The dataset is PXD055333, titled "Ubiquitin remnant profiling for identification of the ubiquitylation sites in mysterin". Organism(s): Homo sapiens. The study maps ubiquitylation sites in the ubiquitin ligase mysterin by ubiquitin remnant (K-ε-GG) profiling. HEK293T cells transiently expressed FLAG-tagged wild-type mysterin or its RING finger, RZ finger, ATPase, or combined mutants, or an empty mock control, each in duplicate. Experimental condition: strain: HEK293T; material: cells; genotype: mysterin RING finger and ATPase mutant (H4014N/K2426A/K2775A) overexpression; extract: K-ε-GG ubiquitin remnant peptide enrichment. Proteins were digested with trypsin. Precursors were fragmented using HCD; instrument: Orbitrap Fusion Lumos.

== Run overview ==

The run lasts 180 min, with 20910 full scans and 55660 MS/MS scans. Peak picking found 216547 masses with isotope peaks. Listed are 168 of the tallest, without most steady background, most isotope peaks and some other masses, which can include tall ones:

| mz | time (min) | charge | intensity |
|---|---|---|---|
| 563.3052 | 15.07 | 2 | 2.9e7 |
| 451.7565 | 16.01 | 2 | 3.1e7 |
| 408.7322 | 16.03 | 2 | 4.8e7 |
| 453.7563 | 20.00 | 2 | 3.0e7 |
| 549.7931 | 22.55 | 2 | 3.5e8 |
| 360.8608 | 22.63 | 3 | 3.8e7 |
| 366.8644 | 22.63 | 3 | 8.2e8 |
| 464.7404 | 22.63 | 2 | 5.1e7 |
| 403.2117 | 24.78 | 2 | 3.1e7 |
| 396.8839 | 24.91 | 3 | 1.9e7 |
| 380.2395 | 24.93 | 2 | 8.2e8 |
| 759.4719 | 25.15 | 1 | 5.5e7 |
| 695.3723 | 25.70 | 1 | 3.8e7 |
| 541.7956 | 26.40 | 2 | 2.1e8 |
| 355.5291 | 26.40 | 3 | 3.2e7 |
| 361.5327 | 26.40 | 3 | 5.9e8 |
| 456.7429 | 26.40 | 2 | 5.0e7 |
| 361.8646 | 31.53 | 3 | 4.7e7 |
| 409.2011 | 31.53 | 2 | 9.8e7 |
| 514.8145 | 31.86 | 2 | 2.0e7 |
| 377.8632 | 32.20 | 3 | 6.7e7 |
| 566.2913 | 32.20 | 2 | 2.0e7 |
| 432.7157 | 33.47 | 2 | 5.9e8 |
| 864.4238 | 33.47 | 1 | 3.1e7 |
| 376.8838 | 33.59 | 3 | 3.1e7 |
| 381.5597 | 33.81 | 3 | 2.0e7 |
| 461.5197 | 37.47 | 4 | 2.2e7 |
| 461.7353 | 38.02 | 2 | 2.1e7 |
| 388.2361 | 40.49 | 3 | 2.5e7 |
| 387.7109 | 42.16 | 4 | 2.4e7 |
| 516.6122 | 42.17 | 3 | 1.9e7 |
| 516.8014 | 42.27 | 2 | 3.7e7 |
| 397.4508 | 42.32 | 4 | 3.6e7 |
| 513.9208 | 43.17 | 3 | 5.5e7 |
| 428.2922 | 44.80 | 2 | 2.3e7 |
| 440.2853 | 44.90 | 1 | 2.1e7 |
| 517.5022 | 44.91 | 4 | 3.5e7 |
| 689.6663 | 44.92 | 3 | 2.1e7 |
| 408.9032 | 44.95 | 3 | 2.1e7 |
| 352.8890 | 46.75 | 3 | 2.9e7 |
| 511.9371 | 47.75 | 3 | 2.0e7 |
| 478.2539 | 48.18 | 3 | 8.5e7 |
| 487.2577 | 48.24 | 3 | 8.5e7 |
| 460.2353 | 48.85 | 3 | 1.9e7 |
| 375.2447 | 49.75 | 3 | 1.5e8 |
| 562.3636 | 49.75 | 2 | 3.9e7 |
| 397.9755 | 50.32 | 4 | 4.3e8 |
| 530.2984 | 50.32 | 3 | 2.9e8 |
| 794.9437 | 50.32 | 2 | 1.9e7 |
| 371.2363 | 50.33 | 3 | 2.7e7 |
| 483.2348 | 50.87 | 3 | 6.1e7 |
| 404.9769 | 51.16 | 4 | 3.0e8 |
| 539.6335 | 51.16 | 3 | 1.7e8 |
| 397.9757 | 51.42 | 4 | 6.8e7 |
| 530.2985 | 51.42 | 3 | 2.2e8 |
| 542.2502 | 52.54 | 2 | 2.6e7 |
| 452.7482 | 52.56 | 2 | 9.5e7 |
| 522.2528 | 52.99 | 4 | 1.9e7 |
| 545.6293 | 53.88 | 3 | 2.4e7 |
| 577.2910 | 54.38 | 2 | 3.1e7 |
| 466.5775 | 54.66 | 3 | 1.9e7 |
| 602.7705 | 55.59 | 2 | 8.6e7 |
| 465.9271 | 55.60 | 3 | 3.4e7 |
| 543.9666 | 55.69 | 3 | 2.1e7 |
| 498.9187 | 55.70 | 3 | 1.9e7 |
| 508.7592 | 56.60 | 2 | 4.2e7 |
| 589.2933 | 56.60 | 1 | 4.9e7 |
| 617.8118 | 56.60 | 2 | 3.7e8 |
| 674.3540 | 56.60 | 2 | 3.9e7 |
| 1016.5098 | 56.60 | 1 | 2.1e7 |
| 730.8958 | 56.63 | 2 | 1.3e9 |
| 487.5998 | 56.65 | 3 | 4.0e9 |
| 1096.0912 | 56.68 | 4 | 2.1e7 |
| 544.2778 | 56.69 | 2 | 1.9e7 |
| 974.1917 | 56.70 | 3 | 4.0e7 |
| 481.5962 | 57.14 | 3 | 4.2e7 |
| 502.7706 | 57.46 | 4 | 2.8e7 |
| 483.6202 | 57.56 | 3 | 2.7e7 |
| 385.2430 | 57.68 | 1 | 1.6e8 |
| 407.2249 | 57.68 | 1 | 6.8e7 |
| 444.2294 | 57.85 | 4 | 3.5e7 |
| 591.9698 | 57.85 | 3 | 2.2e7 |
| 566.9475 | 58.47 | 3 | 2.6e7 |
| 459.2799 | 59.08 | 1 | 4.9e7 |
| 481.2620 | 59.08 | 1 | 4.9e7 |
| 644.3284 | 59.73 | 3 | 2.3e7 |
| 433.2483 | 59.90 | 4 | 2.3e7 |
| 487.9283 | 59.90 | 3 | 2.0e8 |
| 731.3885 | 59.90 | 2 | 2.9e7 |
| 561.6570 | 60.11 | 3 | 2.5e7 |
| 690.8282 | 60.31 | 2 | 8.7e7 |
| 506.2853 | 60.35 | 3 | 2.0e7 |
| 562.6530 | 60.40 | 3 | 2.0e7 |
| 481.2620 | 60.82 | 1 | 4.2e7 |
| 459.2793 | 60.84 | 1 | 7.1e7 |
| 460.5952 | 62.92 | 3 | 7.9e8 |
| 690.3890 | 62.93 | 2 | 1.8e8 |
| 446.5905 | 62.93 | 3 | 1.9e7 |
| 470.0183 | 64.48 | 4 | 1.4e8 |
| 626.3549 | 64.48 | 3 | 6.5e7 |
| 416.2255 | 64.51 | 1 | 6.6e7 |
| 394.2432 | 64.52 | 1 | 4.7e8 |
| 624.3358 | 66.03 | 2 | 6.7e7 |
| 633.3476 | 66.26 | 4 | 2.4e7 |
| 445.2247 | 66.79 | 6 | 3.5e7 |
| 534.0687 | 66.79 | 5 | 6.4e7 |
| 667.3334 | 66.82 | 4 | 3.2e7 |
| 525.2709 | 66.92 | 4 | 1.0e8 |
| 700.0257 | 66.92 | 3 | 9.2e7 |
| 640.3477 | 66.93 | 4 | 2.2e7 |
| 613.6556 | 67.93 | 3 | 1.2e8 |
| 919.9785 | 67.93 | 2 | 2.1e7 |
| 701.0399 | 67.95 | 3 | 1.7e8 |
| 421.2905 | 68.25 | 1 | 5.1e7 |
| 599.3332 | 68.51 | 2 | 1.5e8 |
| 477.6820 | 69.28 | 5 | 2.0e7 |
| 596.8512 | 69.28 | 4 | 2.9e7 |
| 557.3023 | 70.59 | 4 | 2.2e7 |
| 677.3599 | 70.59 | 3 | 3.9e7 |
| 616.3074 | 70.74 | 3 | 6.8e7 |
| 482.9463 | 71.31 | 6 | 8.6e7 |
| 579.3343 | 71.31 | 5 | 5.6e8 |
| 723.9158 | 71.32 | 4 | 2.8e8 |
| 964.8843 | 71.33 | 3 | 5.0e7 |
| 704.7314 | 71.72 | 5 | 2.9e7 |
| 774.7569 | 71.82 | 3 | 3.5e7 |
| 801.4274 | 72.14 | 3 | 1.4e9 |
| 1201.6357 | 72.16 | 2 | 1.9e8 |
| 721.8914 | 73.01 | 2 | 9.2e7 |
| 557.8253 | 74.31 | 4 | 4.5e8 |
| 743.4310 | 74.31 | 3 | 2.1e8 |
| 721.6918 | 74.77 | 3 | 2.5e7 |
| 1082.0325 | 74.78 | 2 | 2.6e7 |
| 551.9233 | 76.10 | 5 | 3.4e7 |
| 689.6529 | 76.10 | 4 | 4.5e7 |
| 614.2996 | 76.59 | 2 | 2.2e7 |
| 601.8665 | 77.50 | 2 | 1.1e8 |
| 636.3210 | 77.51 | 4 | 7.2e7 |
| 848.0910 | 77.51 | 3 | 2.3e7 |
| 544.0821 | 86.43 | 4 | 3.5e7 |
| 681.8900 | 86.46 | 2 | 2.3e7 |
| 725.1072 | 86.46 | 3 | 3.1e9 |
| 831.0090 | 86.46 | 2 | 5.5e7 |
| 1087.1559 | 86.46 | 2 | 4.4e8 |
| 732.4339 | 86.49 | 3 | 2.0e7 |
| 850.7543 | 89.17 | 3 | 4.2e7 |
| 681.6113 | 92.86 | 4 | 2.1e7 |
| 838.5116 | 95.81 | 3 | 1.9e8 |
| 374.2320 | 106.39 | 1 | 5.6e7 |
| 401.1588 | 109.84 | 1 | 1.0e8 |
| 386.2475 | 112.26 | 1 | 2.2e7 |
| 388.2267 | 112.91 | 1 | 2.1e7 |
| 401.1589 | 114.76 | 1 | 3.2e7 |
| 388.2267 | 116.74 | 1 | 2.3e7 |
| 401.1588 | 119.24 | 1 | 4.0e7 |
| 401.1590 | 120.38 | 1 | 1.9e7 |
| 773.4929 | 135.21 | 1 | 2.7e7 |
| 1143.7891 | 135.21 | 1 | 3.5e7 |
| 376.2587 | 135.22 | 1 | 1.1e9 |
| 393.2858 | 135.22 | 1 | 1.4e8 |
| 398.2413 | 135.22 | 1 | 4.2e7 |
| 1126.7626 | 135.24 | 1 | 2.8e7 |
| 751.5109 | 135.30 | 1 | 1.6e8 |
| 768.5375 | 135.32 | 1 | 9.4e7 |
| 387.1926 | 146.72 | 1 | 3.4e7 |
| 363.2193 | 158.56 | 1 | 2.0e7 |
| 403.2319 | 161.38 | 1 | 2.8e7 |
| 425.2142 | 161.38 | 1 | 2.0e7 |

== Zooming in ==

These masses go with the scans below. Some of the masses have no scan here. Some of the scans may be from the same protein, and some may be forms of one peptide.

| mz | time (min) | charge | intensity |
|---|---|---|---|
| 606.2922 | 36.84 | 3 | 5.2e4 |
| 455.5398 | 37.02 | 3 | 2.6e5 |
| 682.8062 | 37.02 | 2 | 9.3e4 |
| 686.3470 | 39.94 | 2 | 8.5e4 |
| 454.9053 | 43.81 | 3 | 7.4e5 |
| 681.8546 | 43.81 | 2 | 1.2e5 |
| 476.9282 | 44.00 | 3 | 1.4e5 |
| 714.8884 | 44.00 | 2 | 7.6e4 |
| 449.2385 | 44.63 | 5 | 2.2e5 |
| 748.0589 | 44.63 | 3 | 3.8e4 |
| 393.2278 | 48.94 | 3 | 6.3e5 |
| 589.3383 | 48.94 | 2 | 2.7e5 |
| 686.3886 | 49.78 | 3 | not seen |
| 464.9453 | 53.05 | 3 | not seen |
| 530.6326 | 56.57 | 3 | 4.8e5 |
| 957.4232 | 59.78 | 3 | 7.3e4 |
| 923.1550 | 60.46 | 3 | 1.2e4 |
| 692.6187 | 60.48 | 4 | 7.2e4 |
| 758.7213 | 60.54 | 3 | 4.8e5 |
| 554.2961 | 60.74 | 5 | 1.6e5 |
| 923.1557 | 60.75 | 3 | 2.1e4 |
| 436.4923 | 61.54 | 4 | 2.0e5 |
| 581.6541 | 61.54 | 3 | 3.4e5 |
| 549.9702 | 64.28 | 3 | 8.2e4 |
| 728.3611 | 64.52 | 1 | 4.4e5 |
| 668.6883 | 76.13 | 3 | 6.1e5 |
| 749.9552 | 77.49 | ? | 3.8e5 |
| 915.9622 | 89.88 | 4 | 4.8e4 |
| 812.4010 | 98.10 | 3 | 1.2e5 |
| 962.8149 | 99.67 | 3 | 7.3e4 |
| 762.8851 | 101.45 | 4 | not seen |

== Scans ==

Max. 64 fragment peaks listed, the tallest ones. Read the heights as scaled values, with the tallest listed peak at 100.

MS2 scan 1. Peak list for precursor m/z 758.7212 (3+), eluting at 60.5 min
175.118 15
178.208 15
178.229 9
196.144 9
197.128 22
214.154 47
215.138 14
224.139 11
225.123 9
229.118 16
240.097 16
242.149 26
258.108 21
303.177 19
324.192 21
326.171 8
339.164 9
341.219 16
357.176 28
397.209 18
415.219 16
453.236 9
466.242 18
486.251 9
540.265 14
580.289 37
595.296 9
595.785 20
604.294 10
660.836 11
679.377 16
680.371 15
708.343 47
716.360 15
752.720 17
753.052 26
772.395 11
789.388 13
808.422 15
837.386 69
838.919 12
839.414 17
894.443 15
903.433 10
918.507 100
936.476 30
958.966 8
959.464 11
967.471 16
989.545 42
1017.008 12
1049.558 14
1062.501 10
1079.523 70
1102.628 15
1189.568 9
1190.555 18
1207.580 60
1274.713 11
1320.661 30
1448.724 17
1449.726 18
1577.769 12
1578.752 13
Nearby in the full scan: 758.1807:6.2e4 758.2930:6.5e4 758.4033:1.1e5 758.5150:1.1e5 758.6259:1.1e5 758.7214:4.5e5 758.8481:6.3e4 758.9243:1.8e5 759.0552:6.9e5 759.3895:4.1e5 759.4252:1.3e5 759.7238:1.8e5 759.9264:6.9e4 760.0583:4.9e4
Proposed peptides:
#1 QLVEQVEQIQK[+114.0429]EQNYQR (very strong, 99%)
Protein: Transmembrane emp24 domain-containing protein 9 (TMED9, Q9BVK6)
Peak assignments: y1 = 175.118 | a2 = 214.154 | b2-H2O = 224.139 | b2-NH3 = 225.123 | VE internal = 229.118 | EQ-H2O internal = 240.097 | b2 = 242.149 | EQ internal = 258.108 | y2 = 303.177 | b3-NH3 = 324.192 | VEQ-H2O internal = 339.164 | b3 = 341.219 | VEQ internal = 357.176 | b4-NH3 = 453.236 | y3 = 466.242 | y7 2+ = 540.265 | y4 = 580.289 | y8-NH3 2+ = 595.785 | y8 2+ = 604.294 | y9 2+ = 660.836 | b6-H2O = 679.377 | y5 = 708.343 | p-H2O 3+ = 752.720 | p-NH3 3+ = 753.052 | y11 2+ = 789.388 | b7-H2O = 808.422 | y6 = 837.386 | y12 2+ = 838.919 | y12 2+ M+1 = 839.414 | y13-NH3 2+ = 894.443 | b8-H2O = 936.476 | y14-NH3 2+ = 958.966 | y14-NH3 2+ M+1 = 959.464 | y14 2+ = 967.471 | y15 2+ = 1017.008 | b9-H2O = 1049.558 | y7-NH3 = 1062.501 | y7 = 1079.523 | y8-H2O = 1189.568 | y8-NH3 = 1190.555 | y8 = 1207.580 | y9 = 1320.661 | y10 = 1448.724 | y10 M+1 = 1449.726 | y11 = 1577.769

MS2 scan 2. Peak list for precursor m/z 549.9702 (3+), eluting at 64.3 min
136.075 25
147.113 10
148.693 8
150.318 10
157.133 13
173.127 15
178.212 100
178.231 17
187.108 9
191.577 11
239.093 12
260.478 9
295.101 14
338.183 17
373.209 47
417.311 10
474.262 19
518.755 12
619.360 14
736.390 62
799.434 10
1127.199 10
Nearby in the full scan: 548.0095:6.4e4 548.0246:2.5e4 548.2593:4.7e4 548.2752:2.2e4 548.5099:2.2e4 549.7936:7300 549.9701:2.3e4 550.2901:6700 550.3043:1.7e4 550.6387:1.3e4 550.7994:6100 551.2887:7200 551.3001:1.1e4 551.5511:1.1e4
Proposed peptides:
#1 NSELK[+114.0429]LIYVTPEK (strong, 90%)
Protein: ATP-dependent DNA helicase Q1 (RECQL, P46063)
Peak assignments: immonium Y = 136.075 | y1 = 147.113 | y3 2+ = 187.108 | y3 = 373.209 | y4 = 474.262 | y6 = 736.390 | b6 = 799.434

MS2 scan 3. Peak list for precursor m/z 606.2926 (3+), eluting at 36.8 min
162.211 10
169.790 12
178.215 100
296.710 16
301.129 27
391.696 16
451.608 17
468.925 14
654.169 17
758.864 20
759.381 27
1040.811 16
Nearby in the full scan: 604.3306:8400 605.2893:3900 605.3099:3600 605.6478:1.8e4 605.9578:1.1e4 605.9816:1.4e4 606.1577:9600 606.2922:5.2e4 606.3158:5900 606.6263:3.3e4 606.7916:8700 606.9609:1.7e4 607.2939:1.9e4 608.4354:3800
Proposed peptides:
#1 YHPDKNPNEGEK[+114.0429]FK (very weak, 35%)
#2 YHPDK[+114.0429]NPNEGEKFK (very weak, 25%)
Too few site-determining ions to place the modification firmly.
Protein: DnaJ homolog subfamily A member 1 (DNAJA1, P31689), if the peptide is right
Peak assignments (top candidate): b2 = 301.129 | y12 2+ = 758.864

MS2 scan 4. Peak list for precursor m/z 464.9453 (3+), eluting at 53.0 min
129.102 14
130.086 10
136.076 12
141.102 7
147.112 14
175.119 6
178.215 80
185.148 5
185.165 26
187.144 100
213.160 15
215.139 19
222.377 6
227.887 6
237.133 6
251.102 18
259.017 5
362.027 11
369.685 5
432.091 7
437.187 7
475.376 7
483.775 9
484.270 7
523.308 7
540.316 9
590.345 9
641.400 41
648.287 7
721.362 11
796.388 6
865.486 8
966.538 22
Proposed peptides:
#1 TIVITSHPGQIVK (very strong, 99%)
Protein: DnaJ homolog subfamily A member 1 (DNAJA1, P31689)
Peak assignments: y1-H2O = 129.102 | y1-NH3 = 130.086 | y1 = 147.112 | IV-CO internal = 185.165 | a2 = 187.144 | IV internal = 213.160 | b2 = 215.139 | y9 2+ = 483.775 | y10 2+ = 540.316 | y6 = 641.400 | y8 = 865.486 | y9 = 966.538

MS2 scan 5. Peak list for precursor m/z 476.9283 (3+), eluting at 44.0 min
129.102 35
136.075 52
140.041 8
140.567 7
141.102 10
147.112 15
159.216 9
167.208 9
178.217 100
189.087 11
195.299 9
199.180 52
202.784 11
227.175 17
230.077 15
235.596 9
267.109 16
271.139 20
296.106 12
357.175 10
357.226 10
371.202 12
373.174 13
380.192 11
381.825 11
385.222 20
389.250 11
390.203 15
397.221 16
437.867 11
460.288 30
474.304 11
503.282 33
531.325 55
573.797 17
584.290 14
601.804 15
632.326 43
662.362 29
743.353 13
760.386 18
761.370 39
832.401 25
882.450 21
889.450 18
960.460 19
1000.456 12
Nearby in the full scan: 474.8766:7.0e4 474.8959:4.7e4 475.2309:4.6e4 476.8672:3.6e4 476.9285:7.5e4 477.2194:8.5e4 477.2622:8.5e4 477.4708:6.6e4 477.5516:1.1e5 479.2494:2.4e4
Proposed peptides:
#1 ILK[+114.0429]QAEELNEK (very strong, 99%)
Protein: ATP-dependent DNA helicase Q1 (RECQL, P46063)
Peak assignments: y1-H2O = 129.102 | y1 = 147.112 | a2 = 199.180 | b2 = 227.175 | ELN internal = 357.175 | y3-NH3 = 373.174 | y3 = 390.203 | y4 = 503.282 | y9 2+ = 601.804 | y5 = 632.326 | y6-H2O = 743.353 | y6 = 761.370 | y7 = 832.401 | y8 = 960.460

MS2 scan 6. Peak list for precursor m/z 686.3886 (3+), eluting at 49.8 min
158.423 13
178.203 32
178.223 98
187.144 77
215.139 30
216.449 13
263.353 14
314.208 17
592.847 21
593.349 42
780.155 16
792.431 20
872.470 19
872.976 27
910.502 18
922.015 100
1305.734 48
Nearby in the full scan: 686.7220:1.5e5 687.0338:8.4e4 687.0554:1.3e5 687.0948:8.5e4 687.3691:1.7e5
Compared with scan 4, this peptide measures about 664.33 Da heavier. Shared peaks include scan 4's b2. Moved by the same mass, divided by the ion's charge: that scan's y6 to 1305.734 (y11 here), y10 2+ to 872.470 (y15 2+ here).
Proposed peptides:
#1 TIVITSHPGQIVK[+114.0429]HGDIK (weak, 55%)
Protein: DnaJ homolog subfamily A member 1 (DNAJA1, P31689), if the peptide is right
Peak assignments: a2 = 187.144 | b2 = 215.139 | b3 = 314.208 | y15 2+ = 872.470 | y15 2+ M+1 = 872.976 | y7 = 910.502 | y16 2+ = 922.015 | y11 = 1305.734

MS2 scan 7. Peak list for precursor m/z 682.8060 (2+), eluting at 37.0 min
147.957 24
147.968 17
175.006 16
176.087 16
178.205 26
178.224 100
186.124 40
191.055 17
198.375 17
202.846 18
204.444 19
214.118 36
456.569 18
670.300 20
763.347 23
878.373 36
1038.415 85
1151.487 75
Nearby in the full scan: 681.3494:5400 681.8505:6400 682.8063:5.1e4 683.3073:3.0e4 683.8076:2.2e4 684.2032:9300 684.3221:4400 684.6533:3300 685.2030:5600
Proposed peptides:
#1 NVIC[+57.0215]DK[+114.0429]C[+57.0215]EGR (strong, 90%)
Protein: DnaJ homolog subfamily A member 1 (DNAJA1, P31689)
Peak assignments: a2 = 186.124 | b2 = 214.118 | y5 = 763.347 | y6 = 878.373 | y8 = 1151.487

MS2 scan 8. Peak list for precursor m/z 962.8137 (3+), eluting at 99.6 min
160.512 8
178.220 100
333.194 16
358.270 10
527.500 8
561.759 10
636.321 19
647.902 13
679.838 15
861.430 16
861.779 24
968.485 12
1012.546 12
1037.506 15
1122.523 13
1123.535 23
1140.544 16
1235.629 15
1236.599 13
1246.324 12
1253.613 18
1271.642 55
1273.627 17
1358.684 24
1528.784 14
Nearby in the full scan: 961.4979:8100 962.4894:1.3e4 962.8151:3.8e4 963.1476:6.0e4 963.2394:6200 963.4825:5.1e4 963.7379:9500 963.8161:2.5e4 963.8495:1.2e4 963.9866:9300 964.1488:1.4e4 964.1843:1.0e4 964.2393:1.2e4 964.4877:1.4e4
Proposed peptides:
#1 TSQTWHGGIATIFQSPGDEVWGVVWK (weak, 60%)
Protein: Gamma-glutamylcyclotransferase (GGCT, O75223), if the peptide is right
Peak assignments: y2 = 333.194 | b11-H2O 2+ = 561.759 | y11 2+ = 636.321 | y12 2+ = 679.838 | b11-H2O = 1122.523 | b11-NH3 = 1123.535 | b11 = 1140.544 | b12-H2O = 1235.629 | b12-NH3 = 1236.599 | b12 = 1253.613 | y11 = 1271.642 | y12 = 1358.684 | b14 = 1528.784

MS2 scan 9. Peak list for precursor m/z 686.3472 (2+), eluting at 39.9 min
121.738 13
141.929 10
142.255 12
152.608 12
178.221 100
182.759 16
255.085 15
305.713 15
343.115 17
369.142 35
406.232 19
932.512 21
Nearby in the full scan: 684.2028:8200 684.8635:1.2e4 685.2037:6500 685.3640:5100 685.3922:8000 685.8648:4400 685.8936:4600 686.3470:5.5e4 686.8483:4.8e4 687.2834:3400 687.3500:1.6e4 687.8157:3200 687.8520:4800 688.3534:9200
Proposed peptides:
#1 [-17.0265]-QEQAGK[+114.0429]NLGTTK (strong, 90%)
Protein: Adenylosuccinate synthetase isozyme 2 (ADSS2, P30520)
Peak assignments: b3 = 369.142 | y4 = 406.232 | y8 = 932.512

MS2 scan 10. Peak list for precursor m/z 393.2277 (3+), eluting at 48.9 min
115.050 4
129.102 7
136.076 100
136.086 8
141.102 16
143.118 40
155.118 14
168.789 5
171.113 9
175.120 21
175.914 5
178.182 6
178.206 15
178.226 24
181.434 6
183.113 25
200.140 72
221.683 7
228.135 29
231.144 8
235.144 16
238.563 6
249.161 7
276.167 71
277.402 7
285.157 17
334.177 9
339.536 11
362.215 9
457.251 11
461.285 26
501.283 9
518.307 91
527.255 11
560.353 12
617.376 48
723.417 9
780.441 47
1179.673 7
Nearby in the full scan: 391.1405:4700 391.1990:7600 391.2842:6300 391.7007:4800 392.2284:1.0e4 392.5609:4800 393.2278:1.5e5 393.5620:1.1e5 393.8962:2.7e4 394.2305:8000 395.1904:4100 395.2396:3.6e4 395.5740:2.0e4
Proposed peptides:
#1 NLGLYVK[+114.0429]TR (very strong, 99%)
Protein: Neutral alpha-glucosidase AB (GANAB, Q14697)
Peak assignments: immonium Y = 136.076 | LG-CO internal = 143.118 | LG internal = 171.113 | y1 = 175.120 | a2 = 200.140 | b2 = 228.135 | y2 = 276.167 | b3 = 285.157 | GLY internal = 334.177 | y3-NH3 = 501.283 | y3 = 518.307 | y4 = 617.376 | y5 = 780.441

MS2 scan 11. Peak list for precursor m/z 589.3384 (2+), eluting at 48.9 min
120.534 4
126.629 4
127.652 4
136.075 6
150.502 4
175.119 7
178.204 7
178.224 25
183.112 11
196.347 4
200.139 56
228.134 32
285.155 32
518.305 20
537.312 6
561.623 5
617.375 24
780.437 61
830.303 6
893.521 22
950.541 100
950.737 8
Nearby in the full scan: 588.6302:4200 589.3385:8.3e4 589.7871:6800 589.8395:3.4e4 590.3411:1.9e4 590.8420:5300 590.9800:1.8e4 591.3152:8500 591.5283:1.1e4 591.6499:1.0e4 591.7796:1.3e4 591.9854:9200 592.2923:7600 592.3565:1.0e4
The same neutral mass as scan 10, in a different charge state and at about the same time. Recurring here: that scan's b2, b3, y1, y3, y4 and y5.
Proposed peptides:
#1 NLGLYVK[+114.0429]TR (very strong, 99%)
Protein: Neutral alpha-glucosidase AB (GANAB, Q14697)
Peak assignments: immonium Y = 136.075 | y1 = 175.119 | a2 = 200.139 | b2 = 228.134 | b3 = 285.155 | y3 = 518.305 | y4 = 617.375 | y5 = 780.437 | y6 = 893.521 | y7 = 950.541

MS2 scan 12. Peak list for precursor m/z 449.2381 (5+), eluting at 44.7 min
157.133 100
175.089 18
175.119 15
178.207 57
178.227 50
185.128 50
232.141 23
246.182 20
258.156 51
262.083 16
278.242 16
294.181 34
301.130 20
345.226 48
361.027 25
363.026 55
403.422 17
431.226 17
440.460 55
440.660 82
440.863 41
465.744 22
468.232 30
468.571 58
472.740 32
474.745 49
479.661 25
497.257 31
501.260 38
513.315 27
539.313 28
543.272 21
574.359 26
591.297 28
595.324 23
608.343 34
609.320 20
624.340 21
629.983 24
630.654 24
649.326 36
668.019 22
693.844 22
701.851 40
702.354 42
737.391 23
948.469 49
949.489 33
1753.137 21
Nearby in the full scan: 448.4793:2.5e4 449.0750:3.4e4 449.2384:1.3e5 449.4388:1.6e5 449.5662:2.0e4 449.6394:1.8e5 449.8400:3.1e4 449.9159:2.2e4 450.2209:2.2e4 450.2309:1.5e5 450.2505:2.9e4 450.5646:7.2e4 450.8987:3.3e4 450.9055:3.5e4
Proposed peptides:
#1 LALK[+114.0429]YHPDKNPNEGEKFK (strong, 85%)
Protein: DnaJ homolog subfamily A member 1 (DNAJA1, P31689)
Peak assignments: a2 = 157.133 | b2 = 185.128 | y2 = 294.181 | y8-H2O 2+ = 465.744 | y12 3+ = 468.232 | y8 2+ = 474.745 | y5 = 608.343 | y12 2+ = 701.851 | y12 2+ M+1 = 702.354 | y6 = 737.391 | y8 = 948.469

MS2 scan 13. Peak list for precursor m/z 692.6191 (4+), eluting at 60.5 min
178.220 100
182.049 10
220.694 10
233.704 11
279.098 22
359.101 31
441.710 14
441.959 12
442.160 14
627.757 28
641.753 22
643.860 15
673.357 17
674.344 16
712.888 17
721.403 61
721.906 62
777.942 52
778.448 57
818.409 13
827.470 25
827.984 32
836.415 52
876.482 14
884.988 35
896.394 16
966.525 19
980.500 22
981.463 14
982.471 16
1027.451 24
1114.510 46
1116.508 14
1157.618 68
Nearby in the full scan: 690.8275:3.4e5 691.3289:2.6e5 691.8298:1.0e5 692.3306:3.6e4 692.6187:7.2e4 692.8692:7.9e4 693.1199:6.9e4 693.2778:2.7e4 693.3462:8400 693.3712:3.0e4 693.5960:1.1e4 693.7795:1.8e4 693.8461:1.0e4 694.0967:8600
Proposed peptides:
#1 VK[+114.0429]ETTYYDVLGVKPNATQEELKK (strong, 90%)
Protein: DnaJ homolog subfamily A member 1 (DNAJA1, P31689)
Peak assignments: YD internal = 279.098 | YYD internal = 442.160 | b5 = 673.357 | y13-NH3 2+ = 712.888 | y13 2+ = 721.403 | y13 2+ M+1 = 721.906 | y14 2+ = 777.942 | y14 2+ M+1 = 778.448 | b6-H2O = 818.409 | y15 2+ = 827.470 | b6 = 836.415 | y16-NH3 2+ = 876.482 | y16 2+ = 884.988 | y17 2+ = 966.525 | b7-H2O = 981.463 | b7-H2O M+1 = 982.471 | b8 = 1114.510 | y10 = 1157.618

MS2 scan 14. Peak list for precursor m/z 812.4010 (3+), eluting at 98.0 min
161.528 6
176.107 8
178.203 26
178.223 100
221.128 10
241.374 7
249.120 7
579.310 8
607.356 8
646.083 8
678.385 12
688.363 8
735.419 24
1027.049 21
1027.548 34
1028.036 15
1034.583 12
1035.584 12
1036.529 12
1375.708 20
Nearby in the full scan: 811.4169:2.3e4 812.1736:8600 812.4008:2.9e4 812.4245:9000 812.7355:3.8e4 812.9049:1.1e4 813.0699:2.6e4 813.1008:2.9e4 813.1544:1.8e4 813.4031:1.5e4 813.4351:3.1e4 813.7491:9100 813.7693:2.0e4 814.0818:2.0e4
Proposed peptides:
#1 FTDDYQLFEELGK[+114.0429]GAFSVVR (strong, 90%)
Protein: Calcium/calmodulin-dependent protein kinase type II subunit gamma (CAMK2G, Q13555)
Peak assignments: a2 = 221.128 | b2 = 249.120 | y5 = 607.356 | y6 = 678.385 | y7 = 735.419 | y9 = 1034.583 | y9 M+1 = 1035.584 | y17 2+ = 1036.529

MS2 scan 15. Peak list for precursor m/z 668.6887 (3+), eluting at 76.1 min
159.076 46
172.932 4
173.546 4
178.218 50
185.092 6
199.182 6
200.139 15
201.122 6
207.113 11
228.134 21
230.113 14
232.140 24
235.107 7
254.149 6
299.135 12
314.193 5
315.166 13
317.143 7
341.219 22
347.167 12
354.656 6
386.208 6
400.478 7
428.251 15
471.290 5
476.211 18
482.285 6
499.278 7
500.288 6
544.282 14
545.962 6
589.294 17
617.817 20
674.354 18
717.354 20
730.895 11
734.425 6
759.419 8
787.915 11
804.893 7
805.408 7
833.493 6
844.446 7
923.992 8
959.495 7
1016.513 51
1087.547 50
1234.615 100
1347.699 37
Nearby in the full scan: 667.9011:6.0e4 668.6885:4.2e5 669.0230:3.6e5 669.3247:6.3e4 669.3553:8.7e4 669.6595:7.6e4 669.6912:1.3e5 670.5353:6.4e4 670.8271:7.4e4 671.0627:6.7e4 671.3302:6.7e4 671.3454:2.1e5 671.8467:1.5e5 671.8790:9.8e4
Proposed peptides:
#1 TASGLNK[+114.0429]SQILEMNQKK (very weak, 25%)
#2 TASGLNKSQILEMNQKK[+114.0429] (very weak, 25%)
#3 TASGLNKSQILEMNQK[+114.0429]K (very weak, 10%)
Too few site-determining ions to place the modification firmly.
Protein: Required for meiotic nuclear division protein 1 homolog (RMND1, Q9NWS8), if the peptide is right
Peak assignments (top candidate): b4-H2O = 299.135 | b4 = 317.143 | y11 2+ = 730.895 | y12 2+ = 787.915

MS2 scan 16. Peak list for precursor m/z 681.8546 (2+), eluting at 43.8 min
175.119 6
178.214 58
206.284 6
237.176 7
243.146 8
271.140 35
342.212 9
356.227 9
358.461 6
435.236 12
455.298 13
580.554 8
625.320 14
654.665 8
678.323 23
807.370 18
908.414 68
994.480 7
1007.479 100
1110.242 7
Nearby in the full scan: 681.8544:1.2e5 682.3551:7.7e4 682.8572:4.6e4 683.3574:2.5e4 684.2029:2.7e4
Proposed peptides:
#1 LK[+114.0429]VTEGGEPYR (very strong, 99%)
Protein: Neutral alpha-glucosidase AB (GANAB, Q14697)
Peak assignments: y1 = 175.119 | K[+114.0429]V internal = 342.212 | b2 = 356.227 | y3 = 435.236 | b3 = 455.298 | y10 2+ = 625.320 | y6 = 678.323 | y7 = 807.370 | y8 = 908.414 | y9 = 1007.479

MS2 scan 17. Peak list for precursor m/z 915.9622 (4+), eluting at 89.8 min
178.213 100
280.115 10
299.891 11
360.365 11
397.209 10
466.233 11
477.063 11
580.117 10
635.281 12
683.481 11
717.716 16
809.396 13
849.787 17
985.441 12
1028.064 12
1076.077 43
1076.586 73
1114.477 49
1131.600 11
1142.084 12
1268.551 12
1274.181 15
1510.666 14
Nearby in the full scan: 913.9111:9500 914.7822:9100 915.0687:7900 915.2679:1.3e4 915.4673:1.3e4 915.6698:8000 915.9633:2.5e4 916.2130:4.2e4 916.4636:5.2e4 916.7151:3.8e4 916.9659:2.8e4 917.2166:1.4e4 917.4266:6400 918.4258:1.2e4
Proposed peptides:
#1 ITFHGEGDQEPGLEPGDIIIVLDQK[+114.0429]DHAVFTR (weak, 60%)
Protein: DnaJ homolog subfamily A member 1 (DNAJA1, P31689), if the peptide is right
Peak assignments: EPGL internal = 397.209 | y18 3+ = 717.716 | y22 3+ = 849.787 | b9 = 985.441 | y18 2+ = 1076.077 | y18 2+ M+1 = 1076.586 | b10 = 1114.477 | y19-H2O 2+ = 1131.600 | b12 = 1268.551 | y22 2+ = 1274.181 | b14 = 1510.666

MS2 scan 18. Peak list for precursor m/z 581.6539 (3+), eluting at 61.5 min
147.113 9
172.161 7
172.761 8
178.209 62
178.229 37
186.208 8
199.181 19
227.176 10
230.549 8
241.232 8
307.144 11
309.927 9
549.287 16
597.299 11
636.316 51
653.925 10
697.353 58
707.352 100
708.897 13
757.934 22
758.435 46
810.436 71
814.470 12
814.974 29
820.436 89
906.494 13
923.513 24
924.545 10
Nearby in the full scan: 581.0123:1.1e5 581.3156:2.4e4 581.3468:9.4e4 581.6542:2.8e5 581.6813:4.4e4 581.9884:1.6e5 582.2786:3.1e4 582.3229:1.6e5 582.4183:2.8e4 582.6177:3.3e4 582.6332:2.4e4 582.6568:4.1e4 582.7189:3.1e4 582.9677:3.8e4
Proposed peptides:
#1 DLKPENLLLASK[+114.0429]C[+57.0215]K (very strong, 99%)
Protein: Calcium/calmodulin-dependent protein kinase type II subunit gamma (CAMK2G, Q13555) (or a close relative)
Peak assignments: y1 = 147.113 | LL-CO internal = 199.181 | LL internal = 227.176 | y2 = 307.144 | y3 = 549.287 | y4 = 636.316 | b6 = 697.353 | y5 = 707.352 | y12 2+ = 757.934 | b7 = 810.436 | y13 2+ = 814.470 | y6 = 820.436 | b8-NH3 = 906.494 | b8 = 923.513

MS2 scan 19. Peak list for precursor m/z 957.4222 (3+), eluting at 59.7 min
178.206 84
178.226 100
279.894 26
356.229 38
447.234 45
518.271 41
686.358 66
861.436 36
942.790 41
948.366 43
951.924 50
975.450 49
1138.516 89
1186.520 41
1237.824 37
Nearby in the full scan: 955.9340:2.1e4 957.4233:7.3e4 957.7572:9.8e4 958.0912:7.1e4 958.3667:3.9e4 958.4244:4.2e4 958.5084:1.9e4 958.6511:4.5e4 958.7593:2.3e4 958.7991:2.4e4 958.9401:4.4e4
Proposed peptides:
#1 IK[+114.0429]QC[+57.0215]LEDSDAGASNEYDSSPAAWNK (strong, 90%)
Protein: ATP-dependent DNA helicase Q1 (RECQL, P46063)
Peak assignments: b2 = 356.229 | y3 = 447.234 | y4 = 518.271 | y6 = 686.358 | y9 = 975.450 | y10 = 1138.516

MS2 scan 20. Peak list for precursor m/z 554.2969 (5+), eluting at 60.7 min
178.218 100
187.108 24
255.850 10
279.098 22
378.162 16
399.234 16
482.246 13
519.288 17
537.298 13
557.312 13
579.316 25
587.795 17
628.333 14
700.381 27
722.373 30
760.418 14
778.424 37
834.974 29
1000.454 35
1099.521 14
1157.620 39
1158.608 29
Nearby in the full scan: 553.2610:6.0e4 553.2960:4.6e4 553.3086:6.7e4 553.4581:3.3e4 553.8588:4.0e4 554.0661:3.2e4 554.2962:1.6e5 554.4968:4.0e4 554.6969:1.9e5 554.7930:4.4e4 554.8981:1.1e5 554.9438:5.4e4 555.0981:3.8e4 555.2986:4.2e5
Proposed peptides:
#1 VKETTYYDVLGVK[+114.0429]PNATQEELKK (strong, 90%)
Protein: DnaJ homolog subfamily A member 1 (DNAJA1, P31689)
Peak assignments: YD internal = 279.098 | GVK[+114.0429] internal = 399.234 | y13 3+ = 519.288 | y10 2+ = 579.316 | y11 2+ = 700.381 | b6 = 722.373 | y13 2+ = 778.424 | y14 2+ = 834.974 | b8 = 1000.454 | b9 = 1099.521 | y10 = 1157.620

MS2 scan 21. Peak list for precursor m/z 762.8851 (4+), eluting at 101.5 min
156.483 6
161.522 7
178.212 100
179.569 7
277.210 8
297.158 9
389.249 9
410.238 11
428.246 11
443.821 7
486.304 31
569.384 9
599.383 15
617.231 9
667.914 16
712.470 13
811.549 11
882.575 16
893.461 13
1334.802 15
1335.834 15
Proposed peptides:
#1 AEGERQPPPDSSEEAPPATQNFIIPK[+114.0429]K selected as M+1 (weak, 50%)
#2 AEGERQPPPDSSEEAPPATQNFIIPKK[+114.0429] selected as M+1 (very weak, 10%)
Too few site-determining ions to place the modification firmly.
Protein: Serine/threonine-protein phosphatase 2A activator (PTPA, Q15257), if the peptide is right
Peak assignments (top candidate): y2 = 389.249 | y3 = 486.304 | y4 = 599.383 | y5 = 712.470

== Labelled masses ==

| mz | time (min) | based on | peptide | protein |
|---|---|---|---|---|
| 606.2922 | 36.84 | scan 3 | YHPDKNPNEGEK[+114.0429]FK (only a guess) | DNAJA1, if the peptide is right |
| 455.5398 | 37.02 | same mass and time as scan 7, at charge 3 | NVIC[+57.0215]DK[+114.0429]C[+57.0215]EGR | DNAJA1 |
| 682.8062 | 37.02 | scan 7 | NVIC[+57.0215]DK[+114.0429]C[+57.0215]EGR | DNAJA1 |
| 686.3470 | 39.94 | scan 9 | [-17.0265]-QEQAGK[+114.0429]NLGTTK | ADSS2 |
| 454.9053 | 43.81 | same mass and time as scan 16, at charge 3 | LK[+114.0429]VTEGGEPYR | GANAB |
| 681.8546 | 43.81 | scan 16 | LK[+114.0429]VTEGGEPYR | GANAB |
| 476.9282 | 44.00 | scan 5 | ILK[+114.0429]QAEELNEK | RECQL |
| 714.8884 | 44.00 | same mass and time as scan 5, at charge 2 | ILK[+114.0429]QAEELNEK | RECQL |
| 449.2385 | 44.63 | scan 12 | LALK[+114.0429]YHPDKNPNEGEKFK | DNAJA1 |
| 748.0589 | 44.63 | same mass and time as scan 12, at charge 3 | LALK[+114.0429]YHPDKNPNEGEKFK | DNAJA1 |
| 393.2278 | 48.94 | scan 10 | NLGLYVK[+114.0429]TR | GANAB |
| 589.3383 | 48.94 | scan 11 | NLGLYVK[+114.0429]TR | GANAB |
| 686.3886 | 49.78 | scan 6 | TIVITSHPGQIVK[+114.0429]HGDIK (uncertain) | DNAJA1, if the peptide is right |
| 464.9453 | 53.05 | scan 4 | TIVITSHPGQIVK | DNAJA1 |
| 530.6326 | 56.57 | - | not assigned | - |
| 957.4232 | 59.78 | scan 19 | IK[+114.0429]QC[+57.0215]LEDSDAGASNEYDSSPAAWNK | RECQL |
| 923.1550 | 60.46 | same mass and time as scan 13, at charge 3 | VK[+114.0429]ETTYYDVLGVKPNATQEELKK | DNAJA1 |
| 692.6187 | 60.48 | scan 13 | VK[+114.0429]ETTYYDVLGVKPNATQEELKK | DNAJA1 |
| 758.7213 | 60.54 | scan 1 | QLVEQVEQIQK[+114.0429]EQNYQR | TMED9 |
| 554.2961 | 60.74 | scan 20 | VKETTYYDVLGVK[+114.0429]PNATQEELKK | DNAJA1 |
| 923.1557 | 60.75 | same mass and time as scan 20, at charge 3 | VKETTYYDVLGVK[+114.0429]PNATQEELKK | DNAJA1 |
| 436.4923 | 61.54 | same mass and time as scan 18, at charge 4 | DLKPENLLLASK[+114.0429]C[+57.0215]K | CAMK2G (or a close relative) |
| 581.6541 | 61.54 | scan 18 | DLKPENLLLASK[+114.0429]C[+57.0215]K | CAMK2G (or a close relative) |
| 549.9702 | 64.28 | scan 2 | NSELK[+114.0429]LIYVTPEK | RECQL |
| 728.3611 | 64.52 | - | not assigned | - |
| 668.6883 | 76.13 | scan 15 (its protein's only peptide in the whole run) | TASGLNK[+114.0429]SQILEMNQKK (only a guess) | RMND1, if the peptide is right (rests on one peptide) |
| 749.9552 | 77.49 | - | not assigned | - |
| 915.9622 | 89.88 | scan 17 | ITFHGEGDQEPGLEPGDIIIVLDQK[+114.0429]DHAVFTR (uncertain) | DNAJA1, if the peptide is right |
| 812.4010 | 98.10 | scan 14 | FTDDYQLFEELGK[+114.0429]GAFSVVR | CAMK2G |
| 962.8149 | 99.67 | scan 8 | TSQTWHGGIATIFQSPGDEVWGVVWK (uncertain) | GGCT, if the peptide is right |
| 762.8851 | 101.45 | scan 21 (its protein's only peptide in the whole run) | AEGERQPPPDSSEEAPPATQNFIIPK[+114.0429]K selected as M+1 (uncertain) | PTPA, if the peptide is right (rests on one peptide) |

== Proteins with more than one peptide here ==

- Scans 2, 5 and 19: 3 peptides of ATP-dependent DNA helicase Q1 (RECQL, P46063). These scans cover residues 46-70, 181-193 and 499-509 of its 649 residues.
- Scans 4, 7, 12, 13 and 20: 4 peptides of DnaJ homolog subfamily A member 1 (DNAJA1, P31689). These scans cover residues 2-24, 29-46, 131-140 and 284-296 of its 397 residues. Scans 3, 6 and 17 may belong here too.
- Scans 10, 11 and 16: 2 peptides of Neutral alpha-glucosidase AB (GANAB, Q14697). These scans cover residues 268-278 and 485-493 of its 944 residues.
- Scans 14 and 18: 2 peptides of Calcium/calmodulin-dependent protein kinase type II subunit gamma (CAMK2G, Q13555). These scans cover residues 10-29 and 136-149 of its 558 residues. 1 of the peptides could also come from a close relative.